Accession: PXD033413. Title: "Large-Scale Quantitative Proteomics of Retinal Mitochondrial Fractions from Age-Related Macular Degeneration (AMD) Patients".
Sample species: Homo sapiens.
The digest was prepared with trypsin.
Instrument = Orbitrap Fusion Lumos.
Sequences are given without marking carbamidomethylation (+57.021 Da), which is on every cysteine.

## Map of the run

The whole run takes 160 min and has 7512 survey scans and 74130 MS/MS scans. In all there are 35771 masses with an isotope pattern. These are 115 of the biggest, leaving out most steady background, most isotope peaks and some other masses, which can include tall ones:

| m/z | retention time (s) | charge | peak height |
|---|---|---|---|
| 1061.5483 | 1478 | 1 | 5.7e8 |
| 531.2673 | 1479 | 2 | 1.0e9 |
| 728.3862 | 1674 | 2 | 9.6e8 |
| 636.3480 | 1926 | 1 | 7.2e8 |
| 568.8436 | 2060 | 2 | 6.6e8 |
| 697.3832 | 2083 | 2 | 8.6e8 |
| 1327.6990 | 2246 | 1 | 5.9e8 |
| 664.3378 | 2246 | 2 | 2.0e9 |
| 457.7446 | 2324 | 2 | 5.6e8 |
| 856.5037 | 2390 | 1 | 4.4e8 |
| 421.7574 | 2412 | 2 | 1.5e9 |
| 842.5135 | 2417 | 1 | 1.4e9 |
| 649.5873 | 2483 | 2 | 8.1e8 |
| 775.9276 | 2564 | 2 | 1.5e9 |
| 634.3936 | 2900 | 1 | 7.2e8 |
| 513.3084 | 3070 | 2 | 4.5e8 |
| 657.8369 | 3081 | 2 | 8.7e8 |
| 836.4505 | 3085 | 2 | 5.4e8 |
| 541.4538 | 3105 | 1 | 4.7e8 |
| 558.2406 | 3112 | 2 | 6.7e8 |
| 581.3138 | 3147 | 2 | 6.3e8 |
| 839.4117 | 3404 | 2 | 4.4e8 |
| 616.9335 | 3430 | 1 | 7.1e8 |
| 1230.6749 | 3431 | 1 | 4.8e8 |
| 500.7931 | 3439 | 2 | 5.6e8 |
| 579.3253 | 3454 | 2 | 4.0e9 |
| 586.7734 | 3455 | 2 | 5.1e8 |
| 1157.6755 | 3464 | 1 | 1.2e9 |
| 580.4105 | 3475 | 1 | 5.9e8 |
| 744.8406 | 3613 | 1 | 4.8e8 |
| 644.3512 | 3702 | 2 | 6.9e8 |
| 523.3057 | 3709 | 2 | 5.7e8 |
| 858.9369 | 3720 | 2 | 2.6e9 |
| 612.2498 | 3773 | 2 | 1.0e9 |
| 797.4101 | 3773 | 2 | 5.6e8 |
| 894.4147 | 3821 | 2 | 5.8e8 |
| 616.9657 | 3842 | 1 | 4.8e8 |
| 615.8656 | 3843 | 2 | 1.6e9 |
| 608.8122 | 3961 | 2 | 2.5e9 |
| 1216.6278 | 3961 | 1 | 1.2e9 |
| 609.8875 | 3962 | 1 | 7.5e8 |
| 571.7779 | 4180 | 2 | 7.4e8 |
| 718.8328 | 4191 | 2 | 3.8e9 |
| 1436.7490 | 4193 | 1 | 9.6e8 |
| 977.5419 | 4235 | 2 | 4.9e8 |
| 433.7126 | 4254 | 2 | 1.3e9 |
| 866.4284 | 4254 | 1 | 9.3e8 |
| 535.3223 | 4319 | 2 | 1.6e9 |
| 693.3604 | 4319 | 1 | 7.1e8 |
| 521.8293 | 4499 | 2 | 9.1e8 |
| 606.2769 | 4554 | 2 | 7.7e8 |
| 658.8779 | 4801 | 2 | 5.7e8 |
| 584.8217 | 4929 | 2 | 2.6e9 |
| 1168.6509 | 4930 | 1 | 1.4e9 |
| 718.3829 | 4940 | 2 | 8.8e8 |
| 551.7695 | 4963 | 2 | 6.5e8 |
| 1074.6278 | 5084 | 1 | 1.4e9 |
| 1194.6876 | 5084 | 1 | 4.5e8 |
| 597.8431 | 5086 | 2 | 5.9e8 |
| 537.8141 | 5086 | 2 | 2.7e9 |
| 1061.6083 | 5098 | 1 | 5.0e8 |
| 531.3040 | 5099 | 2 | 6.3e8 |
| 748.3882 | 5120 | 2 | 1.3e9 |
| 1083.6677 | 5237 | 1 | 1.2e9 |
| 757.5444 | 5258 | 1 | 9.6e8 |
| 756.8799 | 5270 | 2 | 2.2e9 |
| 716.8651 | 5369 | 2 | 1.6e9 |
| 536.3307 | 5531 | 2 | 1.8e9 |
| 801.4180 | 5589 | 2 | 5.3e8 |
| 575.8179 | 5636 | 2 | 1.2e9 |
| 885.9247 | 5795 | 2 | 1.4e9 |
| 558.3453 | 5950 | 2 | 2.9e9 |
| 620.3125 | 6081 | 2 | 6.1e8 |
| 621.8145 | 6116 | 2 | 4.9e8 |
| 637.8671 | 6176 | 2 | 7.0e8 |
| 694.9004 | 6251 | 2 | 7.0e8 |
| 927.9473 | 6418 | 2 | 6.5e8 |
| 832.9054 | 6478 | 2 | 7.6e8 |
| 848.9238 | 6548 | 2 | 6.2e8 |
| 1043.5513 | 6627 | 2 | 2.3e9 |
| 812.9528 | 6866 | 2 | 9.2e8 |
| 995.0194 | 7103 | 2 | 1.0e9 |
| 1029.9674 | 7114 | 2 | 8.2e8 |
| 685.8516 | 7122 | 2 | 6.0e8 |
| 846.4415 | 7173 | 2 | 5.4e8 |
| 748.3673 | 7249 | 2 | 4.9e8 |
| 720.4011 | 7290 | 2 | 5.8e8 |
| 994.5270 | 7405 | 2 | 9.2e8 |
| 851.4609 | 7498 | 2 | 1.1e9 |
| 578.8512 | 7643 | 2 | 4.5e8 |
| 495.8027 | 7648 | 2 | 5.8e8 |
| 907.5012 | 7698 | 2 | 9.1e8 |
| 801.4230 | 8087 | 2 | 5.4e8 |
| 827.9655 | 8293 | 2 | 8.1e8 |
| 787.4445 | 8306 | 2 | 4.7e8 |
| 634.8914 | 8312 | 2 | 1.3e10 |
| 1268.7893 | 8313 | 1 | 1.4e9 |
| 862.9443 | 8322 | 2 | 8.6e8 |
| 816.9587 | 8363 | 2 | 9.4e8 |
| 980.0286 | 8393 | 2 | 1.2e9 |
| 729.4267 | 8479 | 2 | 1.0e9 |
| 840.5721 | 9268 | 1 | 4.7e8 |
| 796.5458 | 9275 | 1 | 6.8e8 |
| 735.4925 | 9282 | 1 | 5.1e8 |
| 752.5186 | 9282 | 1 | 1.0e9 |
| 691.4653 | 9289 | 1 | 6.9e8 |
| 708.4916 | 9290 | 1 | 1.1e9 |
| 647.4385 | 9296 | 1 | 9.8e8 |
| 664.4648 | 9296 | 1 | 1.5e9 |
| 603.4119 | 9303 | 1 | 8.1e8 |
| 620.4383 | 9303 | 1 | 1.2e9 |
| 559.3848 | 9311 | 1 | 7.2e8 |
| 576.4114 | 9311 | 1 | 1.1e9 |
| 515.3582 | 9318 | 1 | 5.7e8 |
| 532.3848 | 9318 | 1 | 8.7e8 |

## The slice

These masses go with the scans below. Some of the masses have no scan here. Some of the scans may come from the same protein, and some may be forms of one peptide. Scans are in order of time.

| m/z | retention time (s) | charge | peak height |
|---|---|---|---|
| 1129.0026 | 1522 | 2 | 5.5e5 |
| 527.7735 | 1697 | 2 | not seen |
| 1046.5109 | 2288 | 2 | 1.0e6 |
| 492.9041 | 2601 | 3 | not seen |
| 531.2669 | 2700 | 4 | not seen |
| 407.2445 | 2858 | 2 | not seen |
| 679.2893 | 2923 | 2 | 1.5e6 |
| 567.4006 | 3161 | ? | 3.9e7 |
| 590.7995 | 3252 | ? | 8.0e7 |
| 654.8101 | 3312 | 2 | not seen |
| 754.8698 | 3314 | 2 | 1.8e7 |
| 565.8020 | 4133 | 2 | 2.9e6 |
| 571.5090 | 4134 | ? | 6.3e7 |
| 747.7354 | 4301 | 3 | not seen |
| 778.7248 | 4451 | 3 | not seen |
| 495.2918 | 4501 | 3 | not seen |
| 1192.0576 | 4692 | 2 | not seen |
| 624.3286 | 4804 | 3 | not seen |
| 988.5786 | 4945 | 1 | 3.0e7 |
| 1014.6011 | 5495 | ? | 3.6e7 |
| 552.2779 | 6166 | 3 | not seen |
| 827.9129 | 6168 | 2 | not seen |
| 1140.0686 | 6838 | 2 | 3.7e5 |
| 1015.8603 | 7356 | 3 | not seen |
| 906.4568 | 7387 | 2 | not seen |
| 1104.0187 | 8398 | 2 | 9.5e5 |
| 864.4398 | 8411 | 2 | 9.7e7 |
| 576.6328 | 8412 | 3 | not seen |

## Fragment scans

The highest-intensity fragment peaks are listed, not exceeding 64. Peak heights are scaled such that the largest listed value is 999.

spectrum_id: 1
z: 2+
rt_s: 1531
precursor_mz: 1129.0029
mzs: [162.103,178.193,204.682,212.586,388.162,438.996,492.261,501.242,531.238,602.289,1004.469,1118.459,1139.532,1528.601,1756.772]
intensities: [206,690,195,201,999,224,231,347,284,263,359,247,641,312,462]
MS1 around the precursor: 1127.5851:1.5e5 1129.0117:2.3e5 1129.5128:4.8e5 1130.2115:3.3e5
Peak labels:
mz,ion
1139.53,y9
1756.77,y15
388.16,b3
501.24,b4
602.29,b5
1118.46,b10
Peptide candidates: {"SYHITQSGEN[Deamidated]GKEETQYER": "60%"}
Source protein: Membrane-bound glycerophospholipid O-acyltransferase 2 (MBOAT2, Q6ZWT7), if the peptide is right

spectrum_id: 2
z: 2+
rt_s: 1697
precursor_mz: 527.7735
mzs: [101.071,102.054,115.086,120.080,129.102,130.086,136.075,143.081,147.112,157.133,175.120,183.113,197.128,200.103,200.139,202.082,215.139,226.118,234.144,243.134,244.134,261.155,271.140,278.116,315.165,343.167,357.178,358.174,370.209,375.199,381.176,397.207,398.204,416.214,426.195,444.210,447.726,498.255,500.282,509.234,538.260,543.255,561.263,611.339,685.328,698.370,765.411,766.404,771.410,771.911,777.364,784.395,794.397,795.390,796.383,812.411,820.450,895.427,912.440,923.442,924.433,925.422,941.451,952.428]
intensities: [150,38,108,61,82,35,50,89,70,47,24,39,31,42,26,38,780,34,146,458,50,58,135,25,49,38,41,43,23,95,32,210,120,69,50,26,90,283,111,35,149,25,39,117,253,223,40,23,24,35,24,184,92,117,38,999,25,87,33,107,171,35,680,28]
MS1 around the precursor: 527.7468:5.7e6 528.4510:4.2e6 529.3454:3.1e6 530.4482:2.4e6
Peak labels:
mz,ion
147.11,y1
234.14,y2
397.21,y3
498.26,y4
611.34,y5
698.37,y6
812.41,y7
941.45,y8
243.13,b2
357.18,b3
444.21,b4
129.10,y1-18
130.09,y1-17
794.40,y7-18
795.39,y7-17
923.44,y8-18
924.43,y8-17
426.20,b4-18
215.14,a2
416.21,a4
202.08,int. NS
315.17,int. NSL
102.05,imm. E
136.08,imm. Y
Peptide candidates: {"IENSLTYSK": "99%"}
Source protein: ELMO domain-containing protein 2 (ELMOD2, Q8IZ81)

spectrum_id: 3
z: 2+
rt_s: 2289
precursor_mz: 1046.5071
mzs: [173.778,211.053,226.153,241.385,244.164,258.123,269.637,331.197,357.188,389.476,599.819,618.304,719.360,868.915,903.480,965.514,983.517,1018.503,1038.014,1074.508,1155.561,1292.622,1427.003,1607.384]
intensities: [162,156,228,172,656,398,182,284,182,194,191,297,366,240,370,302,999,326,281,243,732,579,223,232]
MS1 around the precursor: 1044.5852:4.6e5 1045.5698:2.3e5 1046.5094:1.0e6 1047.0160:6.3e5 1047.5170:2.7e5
Peak labels:
mz,ion
244.16,y2
331.20,y3
618.30,y6
719.36,y7
903.48,y9
1018.50,y10
1155.56,y11
1292.62,y12
258.12,b2
357.19,b3
1074.51,b9
226.15,y2-18
Peptide candidates: {"WAVSEVQHHDAITGTESPK": "99%"}
Source protein: Epididymis-specific alpha-mannosidase (MAN2B2, Q9Y2E5)

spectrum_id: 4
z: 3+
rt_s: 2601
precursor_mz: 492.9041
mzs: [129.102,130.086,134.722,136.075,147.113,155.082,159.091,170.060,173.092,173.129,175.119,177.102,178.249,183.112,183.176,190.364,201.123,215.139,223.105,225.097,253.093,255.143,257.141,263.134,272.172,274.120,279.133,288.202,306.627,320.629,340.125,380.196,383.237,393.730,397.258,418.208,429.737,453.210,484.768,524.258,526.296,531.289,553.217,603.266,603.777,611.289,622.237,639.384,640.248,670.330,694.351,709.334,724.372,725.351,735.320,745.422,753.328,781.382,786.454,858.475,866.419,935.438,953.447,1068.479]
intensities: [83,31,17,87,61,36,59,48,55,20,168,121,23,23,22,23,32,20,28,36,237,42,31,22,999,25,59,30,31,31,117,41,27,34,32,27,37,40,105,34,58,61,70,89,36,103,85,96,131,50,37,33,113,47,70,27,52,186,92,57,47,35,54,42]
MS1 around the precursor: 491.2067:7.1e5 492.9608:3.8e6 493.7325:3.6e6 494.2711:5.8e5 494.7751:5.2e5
Peak labels:
mz,ion
175.12,y1
272.17,y2
524.26,y4
611.29,y5
724.37,y6
670.33,y11^2+
253.09,b2
553.22,b4
640.25,b5
320.63,b5^2+
753.33,b6
866.42,b7
953.45,b8
603.27,b10^2+
255.14,y2-17
622.24,b5-18
735.32,b6-18
935.44,b8-18
225.10,a2
173.13,int. SL-28
183.11,int. SL-18
201.12,int. SL
340.13,int. SHD
453.21,int. LSHD
159.09,imm. W
Peptide candidates: {"HDWNSLLSHDPR": "99%"}
Source protein: FAD-dependent oxidoreductase domain-containing protein 2 (FOXRED2, Q8IWF2)
Likely also present: EAFLEHLK, charge 2, m/z 493.77; its peaks: y1 147.11, y3 397.26, y4 526.30, y5 639.38, y6 786.45

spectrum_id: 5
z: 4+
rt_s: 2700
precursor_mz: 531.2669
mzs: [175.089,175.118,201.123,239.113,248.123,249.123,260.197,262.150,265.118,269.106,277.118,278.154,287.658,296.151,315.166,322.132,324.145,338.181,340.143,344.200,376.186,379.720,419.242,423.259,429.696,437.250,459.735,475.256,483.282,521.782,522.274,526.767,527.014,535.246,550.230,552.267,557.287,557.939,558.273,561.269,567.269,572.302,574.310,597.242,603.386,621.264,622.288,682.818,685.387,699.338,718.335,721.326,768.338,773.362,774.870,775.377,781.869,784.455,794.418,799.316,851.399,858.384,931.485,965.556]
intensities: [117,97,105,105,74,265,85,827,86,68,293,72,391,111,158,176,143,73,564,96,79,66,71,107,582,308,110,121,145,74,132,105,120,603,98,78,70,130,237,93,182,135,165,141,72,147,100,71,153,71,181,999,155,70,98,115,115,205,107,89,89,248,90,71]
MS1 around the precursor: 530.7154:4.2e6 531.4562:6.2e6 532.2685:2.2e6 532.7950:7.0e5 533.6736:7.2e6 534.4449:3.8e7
Peak labels:
mz,ion
260.20,y2
423.26,y3
794.42,y6
931.49,y7
682.82,y10^2+
718.34,y11^2+
774.87,y12^2+
239.11,b2
338.18,b3
437.25,b4
574.31,b5
287.66,b5^2+
344.20,b6^2+
379.72,b7^2+
459.74,b8^2+
781.87,b13^2+
567.27,b14^3+
419.24,b4-18
699.34,b12-18^2+
526.77,p-18^4+
527.01,p-17^4+
775.38,y12^2+ M+1
Peptide candidates: {"HTVVHLACICHSFHYIK": "99%"}
Source protein: Very-long-chain enoyl-CoA reductase (TECR, Q9NZ01)
Likely also present: FEVIEKPQA, charge 2, m/z 530.79; its peaks: b2 277.12, y3 315.17, b3 376.19, y5 572.30, y6 685.39, y7 784.46

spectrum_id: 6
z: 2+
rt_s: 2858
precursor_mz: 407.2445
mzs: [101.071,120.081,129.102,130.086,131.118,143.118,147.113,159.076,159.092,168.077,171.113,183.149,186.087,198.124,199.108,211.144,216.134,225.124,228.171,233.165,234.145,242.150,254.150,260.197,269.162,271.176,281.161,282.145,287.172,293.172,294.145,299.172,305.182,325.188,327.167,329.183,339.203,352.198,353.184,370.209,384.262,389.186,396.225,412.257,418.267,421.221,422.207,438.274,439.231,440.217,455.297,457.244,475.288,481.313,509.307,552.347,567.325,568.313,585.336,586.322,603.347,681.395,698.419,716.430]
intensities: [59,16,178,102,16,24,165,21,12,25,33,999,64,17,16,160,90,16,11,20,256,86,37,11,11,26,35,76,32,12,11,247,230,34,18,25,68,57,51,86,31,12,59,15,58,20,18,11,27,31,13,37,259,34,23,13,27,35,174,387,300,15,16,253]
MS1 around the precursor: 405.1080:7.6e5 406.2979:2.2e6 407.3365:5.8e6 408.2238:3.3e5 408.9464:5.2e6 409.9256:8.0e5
Peak labels:
mz,ion
147.11,y1
260.20,y2
418.27,y4
603.35,y6
716.43,y7
211.14,b2
325.19,b3
396.23,b4
129.10,y1-18
130.09,y1-17
585.34,y6-18
586.32,y6-17
293.17,y6-18^2+
698.42,y7-18
183.15,a2
159.08,int. AS
186.09,int. NA
299.17,int. LNA
Peptide candidates: {"PLNASALK": "80%"}

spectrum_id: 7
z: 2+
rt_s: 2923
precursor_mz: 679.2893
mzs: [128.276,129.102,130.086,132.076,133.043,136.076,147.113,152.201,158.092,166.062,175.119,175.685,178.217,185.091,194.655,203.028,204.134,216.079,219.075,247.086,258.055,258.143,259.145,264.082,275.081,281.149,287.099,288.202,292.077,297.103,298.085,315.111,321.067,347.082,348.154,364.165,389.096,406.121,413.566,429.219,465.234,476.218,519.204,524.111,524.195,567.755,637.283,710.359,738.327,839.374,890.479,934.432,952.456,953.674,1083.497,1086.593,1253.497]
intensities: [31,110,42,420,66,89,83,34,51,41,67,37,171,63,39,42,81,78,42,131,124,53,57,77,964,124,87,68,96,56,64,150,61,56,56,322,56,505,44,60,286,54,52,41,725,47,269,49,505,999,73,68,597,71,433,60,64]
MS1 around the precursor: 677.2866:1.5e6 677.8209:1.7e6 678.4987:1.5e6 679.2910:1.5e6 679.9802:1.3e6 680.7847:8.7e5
Peak labels:
mz,ion
147.11,y1
204.13,y2
364.17,y3
524.20,y4
637.28,y5
738.33,y6
839.37,y7
952.46,y8
1083.50,y9
275.08,b2
406.12,b3
519.20,b4
129.10,y1-18
130.09,y1-17
258.06,b2-17
389.10,b3-17
247.09,a2
264.08,int. CM-28
292.08,int. CM
321.07,int. CC
476.22,int. TTIC
133.04,imm. C(cam)
Peptide candidates: {"NCMLTTICCGK": "99%"}
Source protein: Rhodopsin (RHO, P08100)

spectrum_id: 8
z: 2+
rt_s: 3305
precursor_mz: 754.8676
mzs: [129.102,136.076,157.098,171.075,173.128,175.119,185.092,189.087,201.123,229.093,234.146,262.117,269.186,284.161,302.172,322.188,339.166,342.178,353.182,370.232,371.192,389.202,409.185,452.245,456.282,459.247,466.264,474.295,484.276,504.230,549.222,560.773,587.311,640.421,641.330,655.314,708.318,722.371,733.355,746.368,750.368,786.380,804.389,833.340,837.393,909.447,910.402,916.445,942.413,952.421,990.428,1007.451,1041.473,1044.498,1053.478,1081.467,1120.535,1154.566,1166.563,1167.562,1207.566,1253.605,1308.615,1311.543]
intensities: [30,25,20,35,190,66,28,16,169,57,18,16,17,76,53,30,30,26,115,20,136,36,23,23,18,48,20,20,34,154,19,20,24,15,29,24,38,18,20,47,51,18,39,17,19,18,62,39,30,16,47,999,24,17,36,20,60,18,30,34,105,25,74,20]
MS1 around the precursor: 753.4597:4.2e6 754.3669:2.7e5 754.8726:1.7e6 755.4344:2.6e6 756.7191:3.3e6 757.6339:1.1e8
Peak labels:
mz,ion
175.12,y1
322.19,y2
459.25,y3
587.31,y4
750.37,y5
910.40,y6
1007.45,y7
504.23,y7^2+
1120.54,y8
560.77,y8^2+
1207.57,y9
1308.62,y10
201.12,b2
302.17,b3
389.20,b4
990.43,y7-17
284.16,b3-18
371.19,b4-18
484.28,b5-18
173.13,a2
171.08,int. TS-18
189.09,int. TS
833.34,int. PCYQHF
136.08,imm. Y
Peptide candidates: {"SLTSLPCYQHFR": "99%"}
Source protein: Membrane frizzled-related protein (MFRP, Q9BY79)
Likely also present: NNILTDHFQYSR, charge 2, m/z 754.37; its peaks: b2 229.09, b3 342.18, y7 952.42, y8 1053.48, y9 1166.56

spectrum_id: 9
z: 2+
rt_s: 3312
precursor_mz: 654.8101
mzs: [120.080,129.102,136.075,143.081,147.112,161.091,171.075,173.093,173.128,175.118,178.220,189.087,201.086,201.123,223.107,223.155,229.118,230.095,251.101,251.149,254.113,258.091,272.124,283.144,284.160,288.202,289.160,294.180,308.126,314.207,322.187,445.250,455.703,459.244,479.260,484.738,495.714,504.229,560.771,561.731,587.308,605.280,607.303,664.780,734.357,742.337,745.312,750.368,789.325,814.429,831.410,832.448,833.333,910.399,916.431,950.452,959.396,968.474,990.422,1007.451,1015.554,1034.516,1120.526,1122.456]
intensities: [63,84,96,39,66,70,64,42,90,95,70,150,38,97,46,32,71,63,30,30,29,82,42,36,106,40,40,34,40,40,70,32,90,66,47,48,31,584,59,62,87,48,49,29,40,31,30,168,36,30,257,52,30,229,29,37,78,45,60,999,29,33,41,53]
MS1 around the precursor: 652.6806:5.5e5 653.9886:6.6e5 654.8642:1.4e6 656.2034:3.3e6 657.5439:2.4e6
Compared with scan 8, this peptide measures about 200.12 Da lighter. Shared peaks include that scan's y3, y4, y5, y6, y7, y7^2+, y8 and y8^2+. Shifted by that mass: that scan's b4 to 189.09 (b2 here).
Peak labels:
mz,ion
175.12,y1
322.19,y2
459.24,y3
587.31,y4
750.37,y5
910.40,y6
455.70,y6^2+
1007.45,y7
504.23,y7^2+
1120.53,y8
560.77,y8^2+
189.09,b2
990.42,y7-17
495.71,y7-17^2+
171.08,b2-18
284.16,b3-18
161.09,a2
173.13,int. SL-28
201.12,int. SL
230.10,int. PC-28
258.09,int. PC
120.08,imm. F
136.08,imm. Y
Peptide candidates: {"TSLPCYQHFR": "99%"}
Source protein: Membrane frizzled-related protein (MFRP, Q9BY79)

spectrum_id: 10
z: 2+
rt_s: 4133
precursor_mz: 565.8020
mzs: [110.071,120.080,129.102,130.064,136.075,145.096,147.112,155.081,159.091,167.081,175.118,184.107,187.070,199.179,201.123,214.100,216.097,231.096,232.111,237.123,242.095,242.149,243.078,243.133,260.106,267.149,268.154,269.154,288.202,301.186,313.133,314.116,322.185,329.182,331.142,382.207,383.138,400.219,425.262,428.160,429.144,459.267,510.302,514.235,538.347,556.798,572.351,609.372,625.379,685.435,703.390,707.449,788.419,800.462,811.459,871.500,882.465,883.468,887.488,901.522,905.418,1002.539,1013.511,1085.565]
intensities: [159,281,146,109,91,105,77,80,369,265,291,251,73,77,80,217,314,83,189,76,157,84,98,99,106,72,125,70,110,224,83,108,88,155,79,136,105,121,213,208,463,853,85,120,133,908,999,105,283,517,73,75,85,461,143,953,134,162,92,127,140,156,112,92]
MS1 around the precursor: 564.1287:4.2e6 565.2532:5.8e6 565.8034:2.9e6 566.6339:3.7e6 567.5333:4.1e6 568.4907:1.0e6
Peak labels:
mz,ion
175.12,y1
459.27,y4
572.35,y5
685.44,y6
800.46,y7
871.50,y8
1002.54,y9
260.11,b2
331.14,b3
242.10,b2-18
243.08,b2-17
313.13,b3-18
314.12,b3-17
428.16,b4-18
429.14,b4-17
232.11,a2
556.80,p-18^2+
187.07,int. AD
Peptide candidates: {"QMADILGQVR": "99%"}
Source protein: Protein unc-13 homolog B (UNC13B, O14795)

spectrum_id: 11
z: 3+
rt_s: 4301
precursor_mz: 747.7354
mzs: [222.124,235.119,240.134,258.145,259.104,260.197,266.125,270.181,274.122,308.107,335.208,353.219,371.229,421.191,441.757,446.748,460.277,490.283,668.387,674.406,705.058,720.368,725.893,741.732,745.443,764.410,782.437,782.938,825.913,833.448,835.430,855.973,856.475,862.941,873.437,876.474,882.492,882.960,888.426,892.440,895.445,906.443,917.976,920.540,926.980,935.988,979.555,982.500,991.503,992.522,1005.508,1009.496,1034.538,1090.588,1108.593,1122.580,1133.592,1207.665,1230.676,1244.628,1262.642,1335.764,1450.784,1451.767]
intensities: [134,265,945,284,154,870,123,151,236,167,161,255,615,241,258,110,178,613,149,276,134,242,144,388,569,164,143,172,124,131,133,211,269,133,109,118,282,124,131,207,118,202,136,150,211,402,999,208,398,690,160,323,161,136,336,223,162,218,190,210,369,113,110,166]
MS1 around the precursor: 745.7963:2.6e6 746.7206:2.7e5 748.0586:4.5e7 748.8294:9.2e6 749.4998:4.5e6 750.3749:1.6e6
Peak labels:
mz,ion
260.20,y2
460.28,y4
674.41,y6
745.44,y7
882.49,y8
441.76,y8^2+
979.56,y9
490.28,y9^2+
1108.59,y10
1207.67,y11
1335.76,y12
668.39,y12^2+
1450.78,y13
725.89,y13^2+
782.44,y14^2+
855.97,y15^2+
935.99,y16^2+
992.52,y17^2+
258.15,b2
371.23,b3
906.44,b7
1034.54,b8
1133.59,b9
1262.64,b10
926.98,b16^2+
991.50,b17^2+
1090.59,y10-18
240.13,b2-18
353.22,b3-18
888.43,b7-18
1244.63,b10-18
825.91,b14-18^2+
882.96,b15-17^2+
917.98,b16-18^2+
982.50,b17-18^2+
741.73,p-18^3+
235.12,int. PH
274.12,int. LC
308.11,int. CF
421.19,int. LCF
782.94,y14^2+ M+1
856.48,y15^2+ M+1
Peptide candidates: {"EKLCFLDKVEPHATIAEIK": "99%"}
Source protein: Very-long-chain enoyl-CoA reductase (TECR, Q9NZ01)
Likely also present: SGNIINMSSVASSVK, charge 2, m/z 747.38; its peaks: b3 259.10, y8 764.41, y10 1009.50, y11 1122.58

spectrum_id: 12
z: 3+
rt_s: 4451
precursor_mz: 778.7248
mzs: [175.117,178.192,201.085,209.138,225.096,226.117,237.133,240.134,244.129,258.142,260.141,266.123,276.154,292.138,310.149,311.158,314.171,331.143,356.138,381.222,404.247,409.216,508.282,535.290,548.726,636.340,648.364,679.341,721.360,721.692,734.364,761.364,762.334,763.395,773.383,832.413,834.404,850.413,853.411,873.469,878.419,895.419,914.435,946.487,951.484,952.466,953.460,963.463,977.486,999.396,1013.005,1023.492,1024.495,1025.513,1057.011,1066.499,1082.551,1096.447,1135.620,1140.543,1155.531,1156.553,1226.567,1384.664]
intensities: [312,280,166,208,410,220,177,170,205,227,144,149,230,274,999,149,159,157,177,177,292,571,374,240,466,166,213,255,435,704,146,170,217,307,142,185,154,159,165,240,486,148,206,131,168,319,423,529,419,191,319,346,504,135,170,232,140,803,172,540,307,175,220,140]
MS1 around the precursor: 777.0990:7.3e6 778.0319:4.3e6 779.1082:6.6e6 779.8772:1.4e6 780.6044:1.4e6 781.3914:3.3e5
Peak labels:
mz,ion
276.15,y2
404.25,y3
535.29,y4
648.36,y5
763.40,y6
878.42,y7
977.49,y8
1140.54,y9
963.46,y16^2+
1013.01,y17^2+
721.36,y18^3+
310.15,b3
409.22,b4
508.28,b5
636.34,b6
951.48,b9
1066.50,b10
679.34,b12^2+
258.14,y2-18
292.14,b3-18
834.40,b8-18
381.22,a4
721.69,y18^3+ M+1
Peptide candidates: {"ATHVVQSEVDKYVDDIMKEK": "99%"}
Source protein: ELMO domain-containing protein 2 (ELMOD2, Q8IZ81)

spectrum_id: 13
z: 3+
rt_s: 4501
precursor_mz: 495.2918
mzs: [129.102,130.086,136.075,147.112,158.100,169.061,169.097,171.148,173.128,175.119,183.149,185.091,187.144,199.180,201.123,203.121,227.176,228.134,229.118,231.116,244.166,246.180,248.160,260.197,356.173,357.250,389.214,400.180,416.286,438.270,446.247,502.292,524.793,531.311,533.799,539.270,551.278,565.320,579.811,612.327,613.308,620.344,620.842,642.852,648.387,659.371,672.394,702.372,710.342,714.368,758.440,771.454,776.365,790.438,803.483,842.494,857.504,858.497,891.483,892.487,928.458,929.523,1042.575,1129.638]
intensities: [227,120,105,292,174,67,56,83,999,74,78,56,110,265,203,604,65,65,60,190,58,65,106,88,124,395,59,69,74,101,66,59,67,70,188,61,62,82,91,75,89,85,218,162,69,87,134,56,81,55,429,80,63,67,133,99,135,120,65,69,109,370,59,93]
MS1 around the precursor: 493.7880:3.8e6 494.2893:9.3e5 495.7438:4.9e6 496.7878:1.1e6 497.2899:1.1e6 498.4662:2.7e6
Peak labels:
mz,ion
147.11,y1
248.16,y2
858.50,y7
929.52,y8
1129.64,y10
565.32,y10^2+
227.18,b2
129.10,y1-18
130.09,y1-17
620.34,y11-18^2+
620.84,y11-17^2+
199.18,a2
Peptide candidates: {"ILQSIANHVLFTK": "99%"}
Source protein: Neurofibromin (NF1, P21359)

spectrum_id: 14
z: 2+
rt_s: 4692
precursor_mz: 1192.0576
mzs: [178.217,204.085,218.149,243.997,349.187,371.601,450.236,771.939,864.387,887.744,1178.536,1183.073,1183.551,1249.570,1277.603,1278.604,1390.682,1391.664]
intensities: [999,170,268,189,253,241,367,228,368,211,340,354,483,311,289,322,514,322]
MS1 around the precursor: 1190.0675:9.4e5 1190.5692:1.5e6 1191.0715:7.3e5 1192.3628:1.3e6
Peak labels:
mz,ion
218.15,y2
349.19,y3
450.24,y4
864.39,y8
1178.54,b9
1277.60,b10
1390.68,b11
1183.55,p-17^2+
1278.60,b10 M+1
Peptide candidates: {"ERETEELYQVIEGQNDTMAK": "90%"}
Source protein: Isoform 2 of Myomegalin (PDE4DIP, Q5VU43-2) (or a close relative)

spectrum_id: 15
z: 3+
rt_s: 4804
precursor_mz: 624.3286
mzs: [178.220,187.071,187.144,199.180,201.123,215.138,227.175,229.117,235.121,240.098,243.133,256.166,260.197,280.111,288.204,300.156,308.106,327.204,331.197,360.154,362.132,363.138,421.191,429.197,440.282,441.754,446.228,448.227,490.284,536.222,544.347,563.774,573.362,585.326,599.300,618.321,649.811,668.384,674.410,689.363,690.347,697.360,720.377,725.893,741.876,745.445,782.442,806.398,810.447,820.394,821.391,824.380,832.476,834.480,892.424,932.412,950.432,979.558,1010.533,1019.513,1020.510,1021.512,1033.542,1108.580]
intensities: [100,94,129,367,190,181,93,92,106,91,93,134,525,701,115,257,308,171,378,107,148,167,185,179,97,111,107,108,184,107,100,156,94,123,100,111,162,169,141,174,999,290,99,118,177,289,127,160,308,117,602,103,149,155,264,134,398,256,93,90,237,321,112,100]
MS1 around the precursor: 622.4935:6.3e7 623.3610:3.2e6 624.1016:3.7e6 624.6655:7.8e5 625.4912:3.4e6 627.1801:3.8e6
Relative to scan 11, the neutral mass is about 370.22 Da lighter. Shared peaks include scan 11's y6, y7, y8^2+, y9, y9^2+, y12^2+, y13^2+ and y14^2+. Moved by the same mass, divided by the ion's charge: scan 11's b7 to 536.22 (b4 here), b10 to 892.42 (b7 here), b16^2+ to 741.88 (b13^2+ here), b17^2+ to 806.40 (b14^2+ here).
Peak labels:
mz,ion
260.20,y2
573.36,y5
674.41,y6
745.45,y7
441.75,y8^2+
979.56,y9
490.28,y9^2+
668.38,y12^2+
725.89,y13^2+
782.44,y14^2+
308.11,b2
421.19,b3
536.22,b4
892.42,b7
563.77,b9^2+
599.30,b10^2+
649.81,b11^2+
741.88,b13^2+
806.40,b14^2+
697.36,b12-18^2+
280.11,a2
618.32,p-18^3+
Peptide candidates: {"CFLDKVEPHATIAEIK": "99%"}
Source protein: Very-long-chain enoyl-CoA reductase (TECR, Q9NZ01)

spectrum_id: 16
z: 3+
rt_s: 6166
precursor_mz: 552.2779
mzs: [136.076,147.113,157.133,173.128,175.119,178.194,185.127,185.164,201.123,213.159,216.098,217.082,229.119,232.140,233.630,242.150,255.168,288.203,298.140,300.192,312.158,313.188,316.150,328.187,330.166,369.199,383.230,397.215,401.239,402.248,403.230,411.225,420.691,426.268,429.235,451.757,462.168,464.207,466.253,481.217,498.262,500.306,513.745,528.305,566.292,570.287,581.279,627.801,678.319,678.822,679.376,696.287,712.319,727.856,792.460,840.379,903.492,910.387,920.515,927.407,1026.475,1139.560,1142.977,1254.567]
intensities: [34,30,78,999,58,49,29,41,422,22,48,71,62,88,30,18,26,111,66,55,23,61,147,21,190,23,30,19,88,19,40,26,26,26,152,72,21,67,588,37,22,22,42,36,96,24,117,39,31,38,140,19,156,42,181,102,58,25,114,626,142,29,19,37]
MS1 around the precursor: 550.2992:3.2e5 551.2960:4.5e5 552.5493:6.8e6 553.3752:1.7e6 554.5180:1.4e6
Peak labels:
mz,ion
175.12,y1
232.14,y2
369.20,y3
466.25,y4
233.63,y4^2+
581.28,y5
712.32,y6
840.38,y7
420.69,y7^2+
927.41,y8
464.21,y8^2+
1026.48,y9
513.75,y9^2+
1139.56,y10
570.29,y10^2+
627.80,y11^2+
678.32,y12^2+
727.86,y13^2+
201.12,b2
300.19,b3
401.24,b4
910.39,y8-17
383.23,b4-18
498.26,b5-18
173.13,a2
185.16,int. IV-28
213.16,int. IV
216.10,int. SQ
217.08,int. TD
229.12,int. DL
298.14,int. VTD-18
312.16,int. TDL-18
316.15,int. VTD
328.19,int. DLV
330.17,int. TDL
429.24,int. IVTD
462.17,int. SQMD
678.82,y12^2+ M+1
Peptide candidates: {"SIVTDLVSQMDPHGR": "99%"}
Source protein: Dynamin-like GTPase OPA1, mitochondrial (OPA1, O60313)
Likely also present: ALQLLYDLR, charge 2, m/z 552.82; its peaks: b2 185.13, y2 288.20, b3 313.19, y3 403.23, b4 426.27, y4 566.29, y5 679.38, y6 792.46, y7 920.52

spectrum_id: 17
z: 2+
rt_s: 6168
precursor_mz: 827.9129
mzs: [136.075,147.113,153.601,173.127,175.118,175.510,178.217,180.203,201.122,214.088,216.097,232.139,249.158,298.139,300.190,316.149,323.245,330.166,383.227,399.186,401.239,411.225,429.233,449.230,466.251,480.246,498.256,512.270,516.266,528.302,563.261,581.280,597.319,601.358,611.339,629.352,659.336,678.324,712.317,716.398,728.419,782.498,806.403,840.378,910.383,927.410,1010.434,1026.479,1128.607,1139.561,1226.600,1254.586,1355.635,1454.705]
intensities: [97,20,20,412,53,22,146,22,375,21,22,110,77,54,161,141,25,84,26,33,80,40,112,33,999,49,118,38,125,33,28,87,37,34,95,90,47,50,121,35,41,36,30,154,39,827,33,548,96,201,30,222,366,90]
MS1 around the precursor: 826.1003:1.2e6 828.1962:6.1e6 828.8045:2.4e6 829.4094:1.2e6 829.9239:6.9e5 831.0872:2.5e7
Same neutral mass as scan 16, at another charge and at about the same time. The peaks in common include that scan's y4, y5, y6, y7, y8, y9, y10 and y12^2+.
Peak labels:
mz,ion
175.12,y1
232.14,y2
466.25,y4
581.28,y5
712.32,y6
840.38,y7
927.41,y8
1026.48,y9
1139.56,y10
1254.59,y11
1355.64,y12
678.32,y12^2+
1454.71,y13
201.12,b2
300.19,b3
401.24,b4
516.27,b5
629.35,b6
728.42,b7
449.23,y4-17
563.26,y5-18
910.38,y8-17
383.23,b4-18
498.26,b5-18
611.34,b6-18
173.13,a2
601.36,a6
216.10,int. SQ
298.14,int. VTD-18
316.15,int. VTD
330.17,int. TDL
429.23,int. IVTD
Peptide candidates: {"SIVTDLVSQMDPHGR": "99%"}
Source protein: Dynamin-like GTPase OPA1, mitochondrial (OPA1, O60313)

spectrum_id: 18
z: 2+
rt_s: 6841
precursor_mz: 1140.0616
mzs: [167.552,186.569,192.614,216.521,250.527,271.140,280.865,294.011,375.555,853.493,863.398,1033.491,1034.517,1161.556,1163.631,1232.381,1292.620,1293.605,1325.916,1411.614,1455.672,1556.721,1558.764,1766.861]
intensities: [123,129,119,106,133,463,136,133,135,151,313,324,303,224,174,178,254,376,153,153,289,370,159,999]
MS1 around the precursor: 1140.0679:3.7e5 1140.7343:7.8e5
Peak labels:
mz,ion
863.40,y7
1033.49,y9
1161.56,y10
1292.62,y11
1455.67,y12
1556.72,y13
1766.86,y15
271.14,b3
Peptide candidates: {"AAQLEPITYMQGLSACEQIR": "90%"}
Source protein: Rho-related GTP-binding protein RhoF (RHOF, Q9HBH0)

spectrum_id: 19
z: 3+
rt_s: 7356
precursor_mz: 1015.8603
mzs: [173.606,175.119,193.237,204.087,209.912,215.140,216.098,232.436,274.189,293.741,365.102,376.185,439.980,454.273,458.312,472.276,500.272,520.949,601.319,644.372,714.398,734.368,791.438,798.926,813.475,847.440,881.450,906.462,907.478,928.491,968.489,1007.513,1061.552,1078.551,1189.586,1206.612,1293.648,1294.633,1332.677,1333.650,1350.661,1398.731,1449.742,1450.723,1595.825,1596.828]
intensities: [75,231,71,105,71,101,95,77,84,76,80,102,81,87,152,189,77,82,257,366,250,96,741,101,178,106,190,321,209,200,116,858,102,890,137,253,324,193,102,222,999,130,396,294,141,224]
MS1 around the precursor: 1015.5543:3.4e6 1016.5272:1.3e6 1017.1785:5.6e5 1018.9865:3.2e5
Peak labels: none
Peptide candidates: not identified

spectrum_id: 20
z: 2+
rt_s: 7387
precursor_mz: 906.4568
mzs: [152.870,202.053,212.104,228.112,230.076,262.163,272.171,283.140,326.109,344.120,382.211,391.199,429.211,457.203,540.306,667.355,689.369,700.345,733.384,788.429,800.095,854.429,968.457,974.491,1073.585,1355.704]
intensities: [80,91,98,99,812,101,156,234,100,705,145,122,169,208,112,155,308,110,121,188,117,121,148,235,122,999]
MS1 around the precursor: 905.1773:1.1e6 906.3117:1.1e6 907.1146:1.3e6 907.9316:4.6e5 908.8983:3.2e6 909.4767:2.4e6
Peak labels:
mz,ion
689.37,y5
788.43,y6
1073.59,y8
1355.70,y11
230.08,b2
344.12,b3
457.20,b4
326.11,b3-18
429.21,a4
212.10,int. PN
283.14,int. PNA
667.36,int. PNAVWV
Peptide candidates: {"NDNIPNAVWVWDIQK": "99%"}
Source protein: WD repeat-containing protein WRAP73 (WRAP73, Q9P2S5)

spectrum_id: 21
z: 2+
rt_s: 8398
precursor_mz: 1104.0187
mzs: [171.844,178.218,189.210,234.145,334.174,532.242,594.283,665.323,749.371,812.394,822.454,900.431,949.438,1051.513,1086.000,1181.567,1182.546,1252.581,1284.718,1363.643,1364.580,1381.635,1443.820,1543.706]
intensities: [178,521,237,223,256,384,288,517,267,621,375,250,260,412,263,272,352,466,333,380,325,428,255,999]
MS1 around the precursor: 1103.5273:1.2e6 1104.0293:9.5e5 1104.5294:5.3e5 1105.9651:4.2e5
Peak labels:
mz,ion
234.15,y2
594.28,y5
665.32,y6
812.39,y7
949.44,y8
1181.57,y10
1252.58,y11
1543.71,y13
334.17,b3
532.24,b5-18
Peptide candidates: {"YGIESIYQAMTHFACLSSK picked at isotope +1": "99%"}
Source protein: Protein unc-13 homolog B (UNC13B, O14795)

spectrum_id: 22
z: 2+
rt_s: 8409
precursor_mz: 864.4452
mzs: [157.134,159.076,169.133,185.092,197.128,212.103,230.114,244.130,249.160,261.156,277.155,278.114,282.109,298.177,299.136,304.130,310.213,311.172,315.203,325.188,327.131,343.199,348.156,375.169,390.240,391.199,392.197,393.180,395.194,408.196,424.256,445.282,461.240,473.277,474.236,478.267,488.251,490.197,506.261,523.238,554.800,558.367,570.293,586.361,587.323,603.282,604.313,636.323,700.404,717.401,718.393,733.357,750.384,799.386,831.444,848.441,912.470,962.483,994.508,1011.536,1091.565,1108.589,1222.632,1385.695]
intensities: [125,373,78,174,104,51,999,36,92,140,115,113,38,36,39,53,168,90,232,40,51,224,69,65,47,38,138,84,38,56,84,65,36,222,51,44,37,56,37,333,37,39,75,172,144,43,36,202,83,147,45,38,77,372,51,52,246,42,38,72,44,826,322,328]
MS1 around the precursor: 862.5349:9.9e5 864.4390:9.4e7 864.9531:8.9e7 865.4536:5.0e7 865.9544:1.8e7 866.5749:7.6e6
Peak labels:
mz,ion
261.16,y2
392.20,y3
523.24,y4
636.32,y5
799.39,y6
912.47,y7
1011.54,y8
1108.59,y9
554.80,y9^2+
1222.63,y10
1385.70,y11
159.08,b2
230.11,b3
343.20,b4
506.26,b5
244.13,y2-17
375.17,y3-17
994.51,y8-17
1091.57,y9-17
212.10,b3-18
325.19,b4-18
488.25,b5-18
603.28,b6-17
315.20,a4
478.27,a5
169.13,int. PV-28
197.13,int. PV
249.16,int. IY-28
277.16,int. IY
278.11,int. YN
310.21,int. PVI
311.17,int. NPV
390.24,int. IYI
391.20,int. IYN
408.20,int. YIM
424.26,int. NPVI
473.28,int. PVIY
474.24,int. YNPV
586.36,int. PVIYI
717.40,int. PVIYIM
Peptide candidates: {"SAAIYNPVIYIMMNK": "99%"}
Source protein: Rhodopsin (RHO, P08100)

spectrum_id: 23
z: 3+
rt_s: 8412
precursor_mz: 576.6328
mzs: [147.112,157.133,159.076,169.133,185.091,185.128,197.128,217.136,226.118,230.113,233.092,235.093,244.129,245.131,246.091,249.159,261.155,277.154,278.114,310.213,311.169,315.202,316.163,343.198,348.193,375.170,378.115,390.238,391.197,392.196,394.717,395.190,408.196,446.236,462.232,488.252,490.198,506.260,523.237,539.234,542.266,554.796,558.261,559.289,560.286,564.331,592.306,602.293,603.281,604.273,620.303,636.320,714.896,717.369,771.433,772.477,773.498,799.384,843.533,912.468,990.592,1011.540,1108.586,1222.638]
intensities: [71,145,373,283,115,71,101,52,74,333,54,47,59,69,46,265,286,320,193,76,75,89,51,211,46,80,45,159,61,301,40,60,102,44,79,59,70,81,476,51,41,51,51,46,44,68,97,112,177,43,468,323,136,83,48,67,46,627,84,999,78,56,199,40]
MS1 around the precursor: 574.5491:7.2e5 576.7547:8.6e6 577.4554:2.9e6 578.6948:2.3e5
Same neutral mass as scan 22, in a different charge state and at about the same time. Recurring here: scan 22's y4, y5, y6, y7, y8, y9, y9^2+ and y10.
Peak labels:
mz,ion
147.11,y1
261.16,y2
392.20,y3
523.24,y4
636.32,y5
799.38,y6
912.47,y7
1011.54,y8
1108.59,y9
554.80,y9^2+
1222.64,y10
159.08,b2
230.11,b3
343.20,b4
506.26,b5
620.30,b6
244.13,y2-17
375.17,y3-17
488.25,b5-18
602.29,b6-18
603.28,b6-17
315.20,a4
592.31,a6
157.13,int. AI-28
169.13,int. PV-28
185.13,int. AI
197.13,int. PV
217.14,int. IM-28
245.13,int. IM
246.09,int. MN
249.16,int. IY-28
277.15,int. IY
278.11,int. YN
310.21,int. PVI
311.17,int. NPV
348.19,int. AIY
390.24,int. IYI
391.20,int. IYN
408.20,int. YIM
462.23,int. AIYN
539.23,int. YIMM
Peptide candidates: {"SAAIYNPVIYIMMNK": "99%"}
Source protein: Rhodopsin (RHO, P08100)

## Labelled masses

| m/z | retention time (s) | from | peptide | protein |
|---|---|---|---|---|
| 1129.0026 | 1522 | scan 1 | SYHITQSGEN[Deamidated]GKEETQYER (uncertain) | MBOAT2, if the peptide is right |
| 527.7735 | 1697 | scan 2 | IENSLTYSK | ELMOD2 |
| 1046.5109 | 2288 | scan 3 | WAVSEVQHHDAITGTESPK | MAN2B2 |
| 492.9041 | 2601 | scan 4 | HDWNSLLSHDPR | FOXRED2 |
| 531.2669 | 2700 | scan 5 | HTVVHLACICHSFHYIK | TECR |
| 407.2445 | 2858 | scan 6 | PLNASALK (uncertain) | - |
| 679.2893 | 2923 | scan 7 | NCMLTTICCGK | RHO |
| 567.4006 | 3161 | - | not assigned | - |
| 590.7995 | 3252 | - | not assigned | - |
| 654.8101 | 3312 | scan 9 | TSLPCYQHFR | MFRP |
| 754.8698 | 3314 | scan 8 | SLTSLPCYQHFR | MFRP |
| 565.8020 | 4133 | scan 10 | QMADILGQVR | UNC13B |
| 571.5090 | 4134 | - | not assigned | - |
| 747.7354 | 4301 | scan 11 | EKLCFLDKVEPHATIAEIK | TECR |
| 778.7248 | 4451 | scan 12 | ATHVVQSEVDKYVDDIMKEK | ELMOD2 |
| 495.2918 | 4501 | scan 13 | ILQSIANHVLFTK | NF1 |
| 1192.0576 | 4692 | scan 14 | ERETEELYQVIEGQNDTMAK | PDE4DIP (or a close relative) |
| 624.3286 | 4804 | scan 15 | CFLDKVEPHATIAEIK | TECR |
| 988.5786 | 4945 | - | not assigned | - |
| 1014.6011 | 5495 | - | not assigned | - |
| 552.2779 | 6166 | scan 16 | SIVTDLVSQMDPHGR | OPA1 |
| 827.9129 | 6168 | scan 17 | SIVTDLVSQMDPHGR | OPA1 |
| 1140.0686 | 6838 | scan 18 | AAQLEPITYMQGLSACEQIR | RHOF |
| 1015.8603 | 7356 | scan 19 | not assigned | - |
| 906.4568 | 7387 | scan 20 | NDNIPNAVWVWDIQK | WRAP73 |
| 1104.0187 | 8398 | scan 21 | YGIESIYQAMTHFACLSSK picked at isotope +1 | UNC13B |
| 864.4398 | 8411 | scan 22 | SAAIYNPVIYIMMNK | RHO |
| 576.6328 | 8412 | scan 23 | SAAIYNPVIYIMMNK | RHO |

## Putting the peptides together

- Scans 2 and 12: 2 peptides of ELMO domain-containing protein 2 (ELMOD2, Q8IZ81). These scans cover residues 47-55 and 62-81 of its 293 residues.
- Scans 5, 11 and 15: 3 peptides of Very-long-chain enoyl-CoA reductase (TECR, Q9NZ01). These scans cover residues 15-33 and 124-140 of its 308 residues.
- Scans 7, 22 and 23: 2 peptides of Rhodopsin (RHO, P08100). These scans cover residues 297-311 and 315-325 of its 348 residues.
- Scans 8 and 9: 2 peptides of Membrane frizzled-related protein (MFRP, Q9BY79). These scans cover residues 506-517 of its 579 residues.
- Scans 10 and 21: 2 peptides of Protein unc-13 homolog B (UNC13B, O14795). These scans cover residues 793-811 and 1236-1245 of its 1591 residues.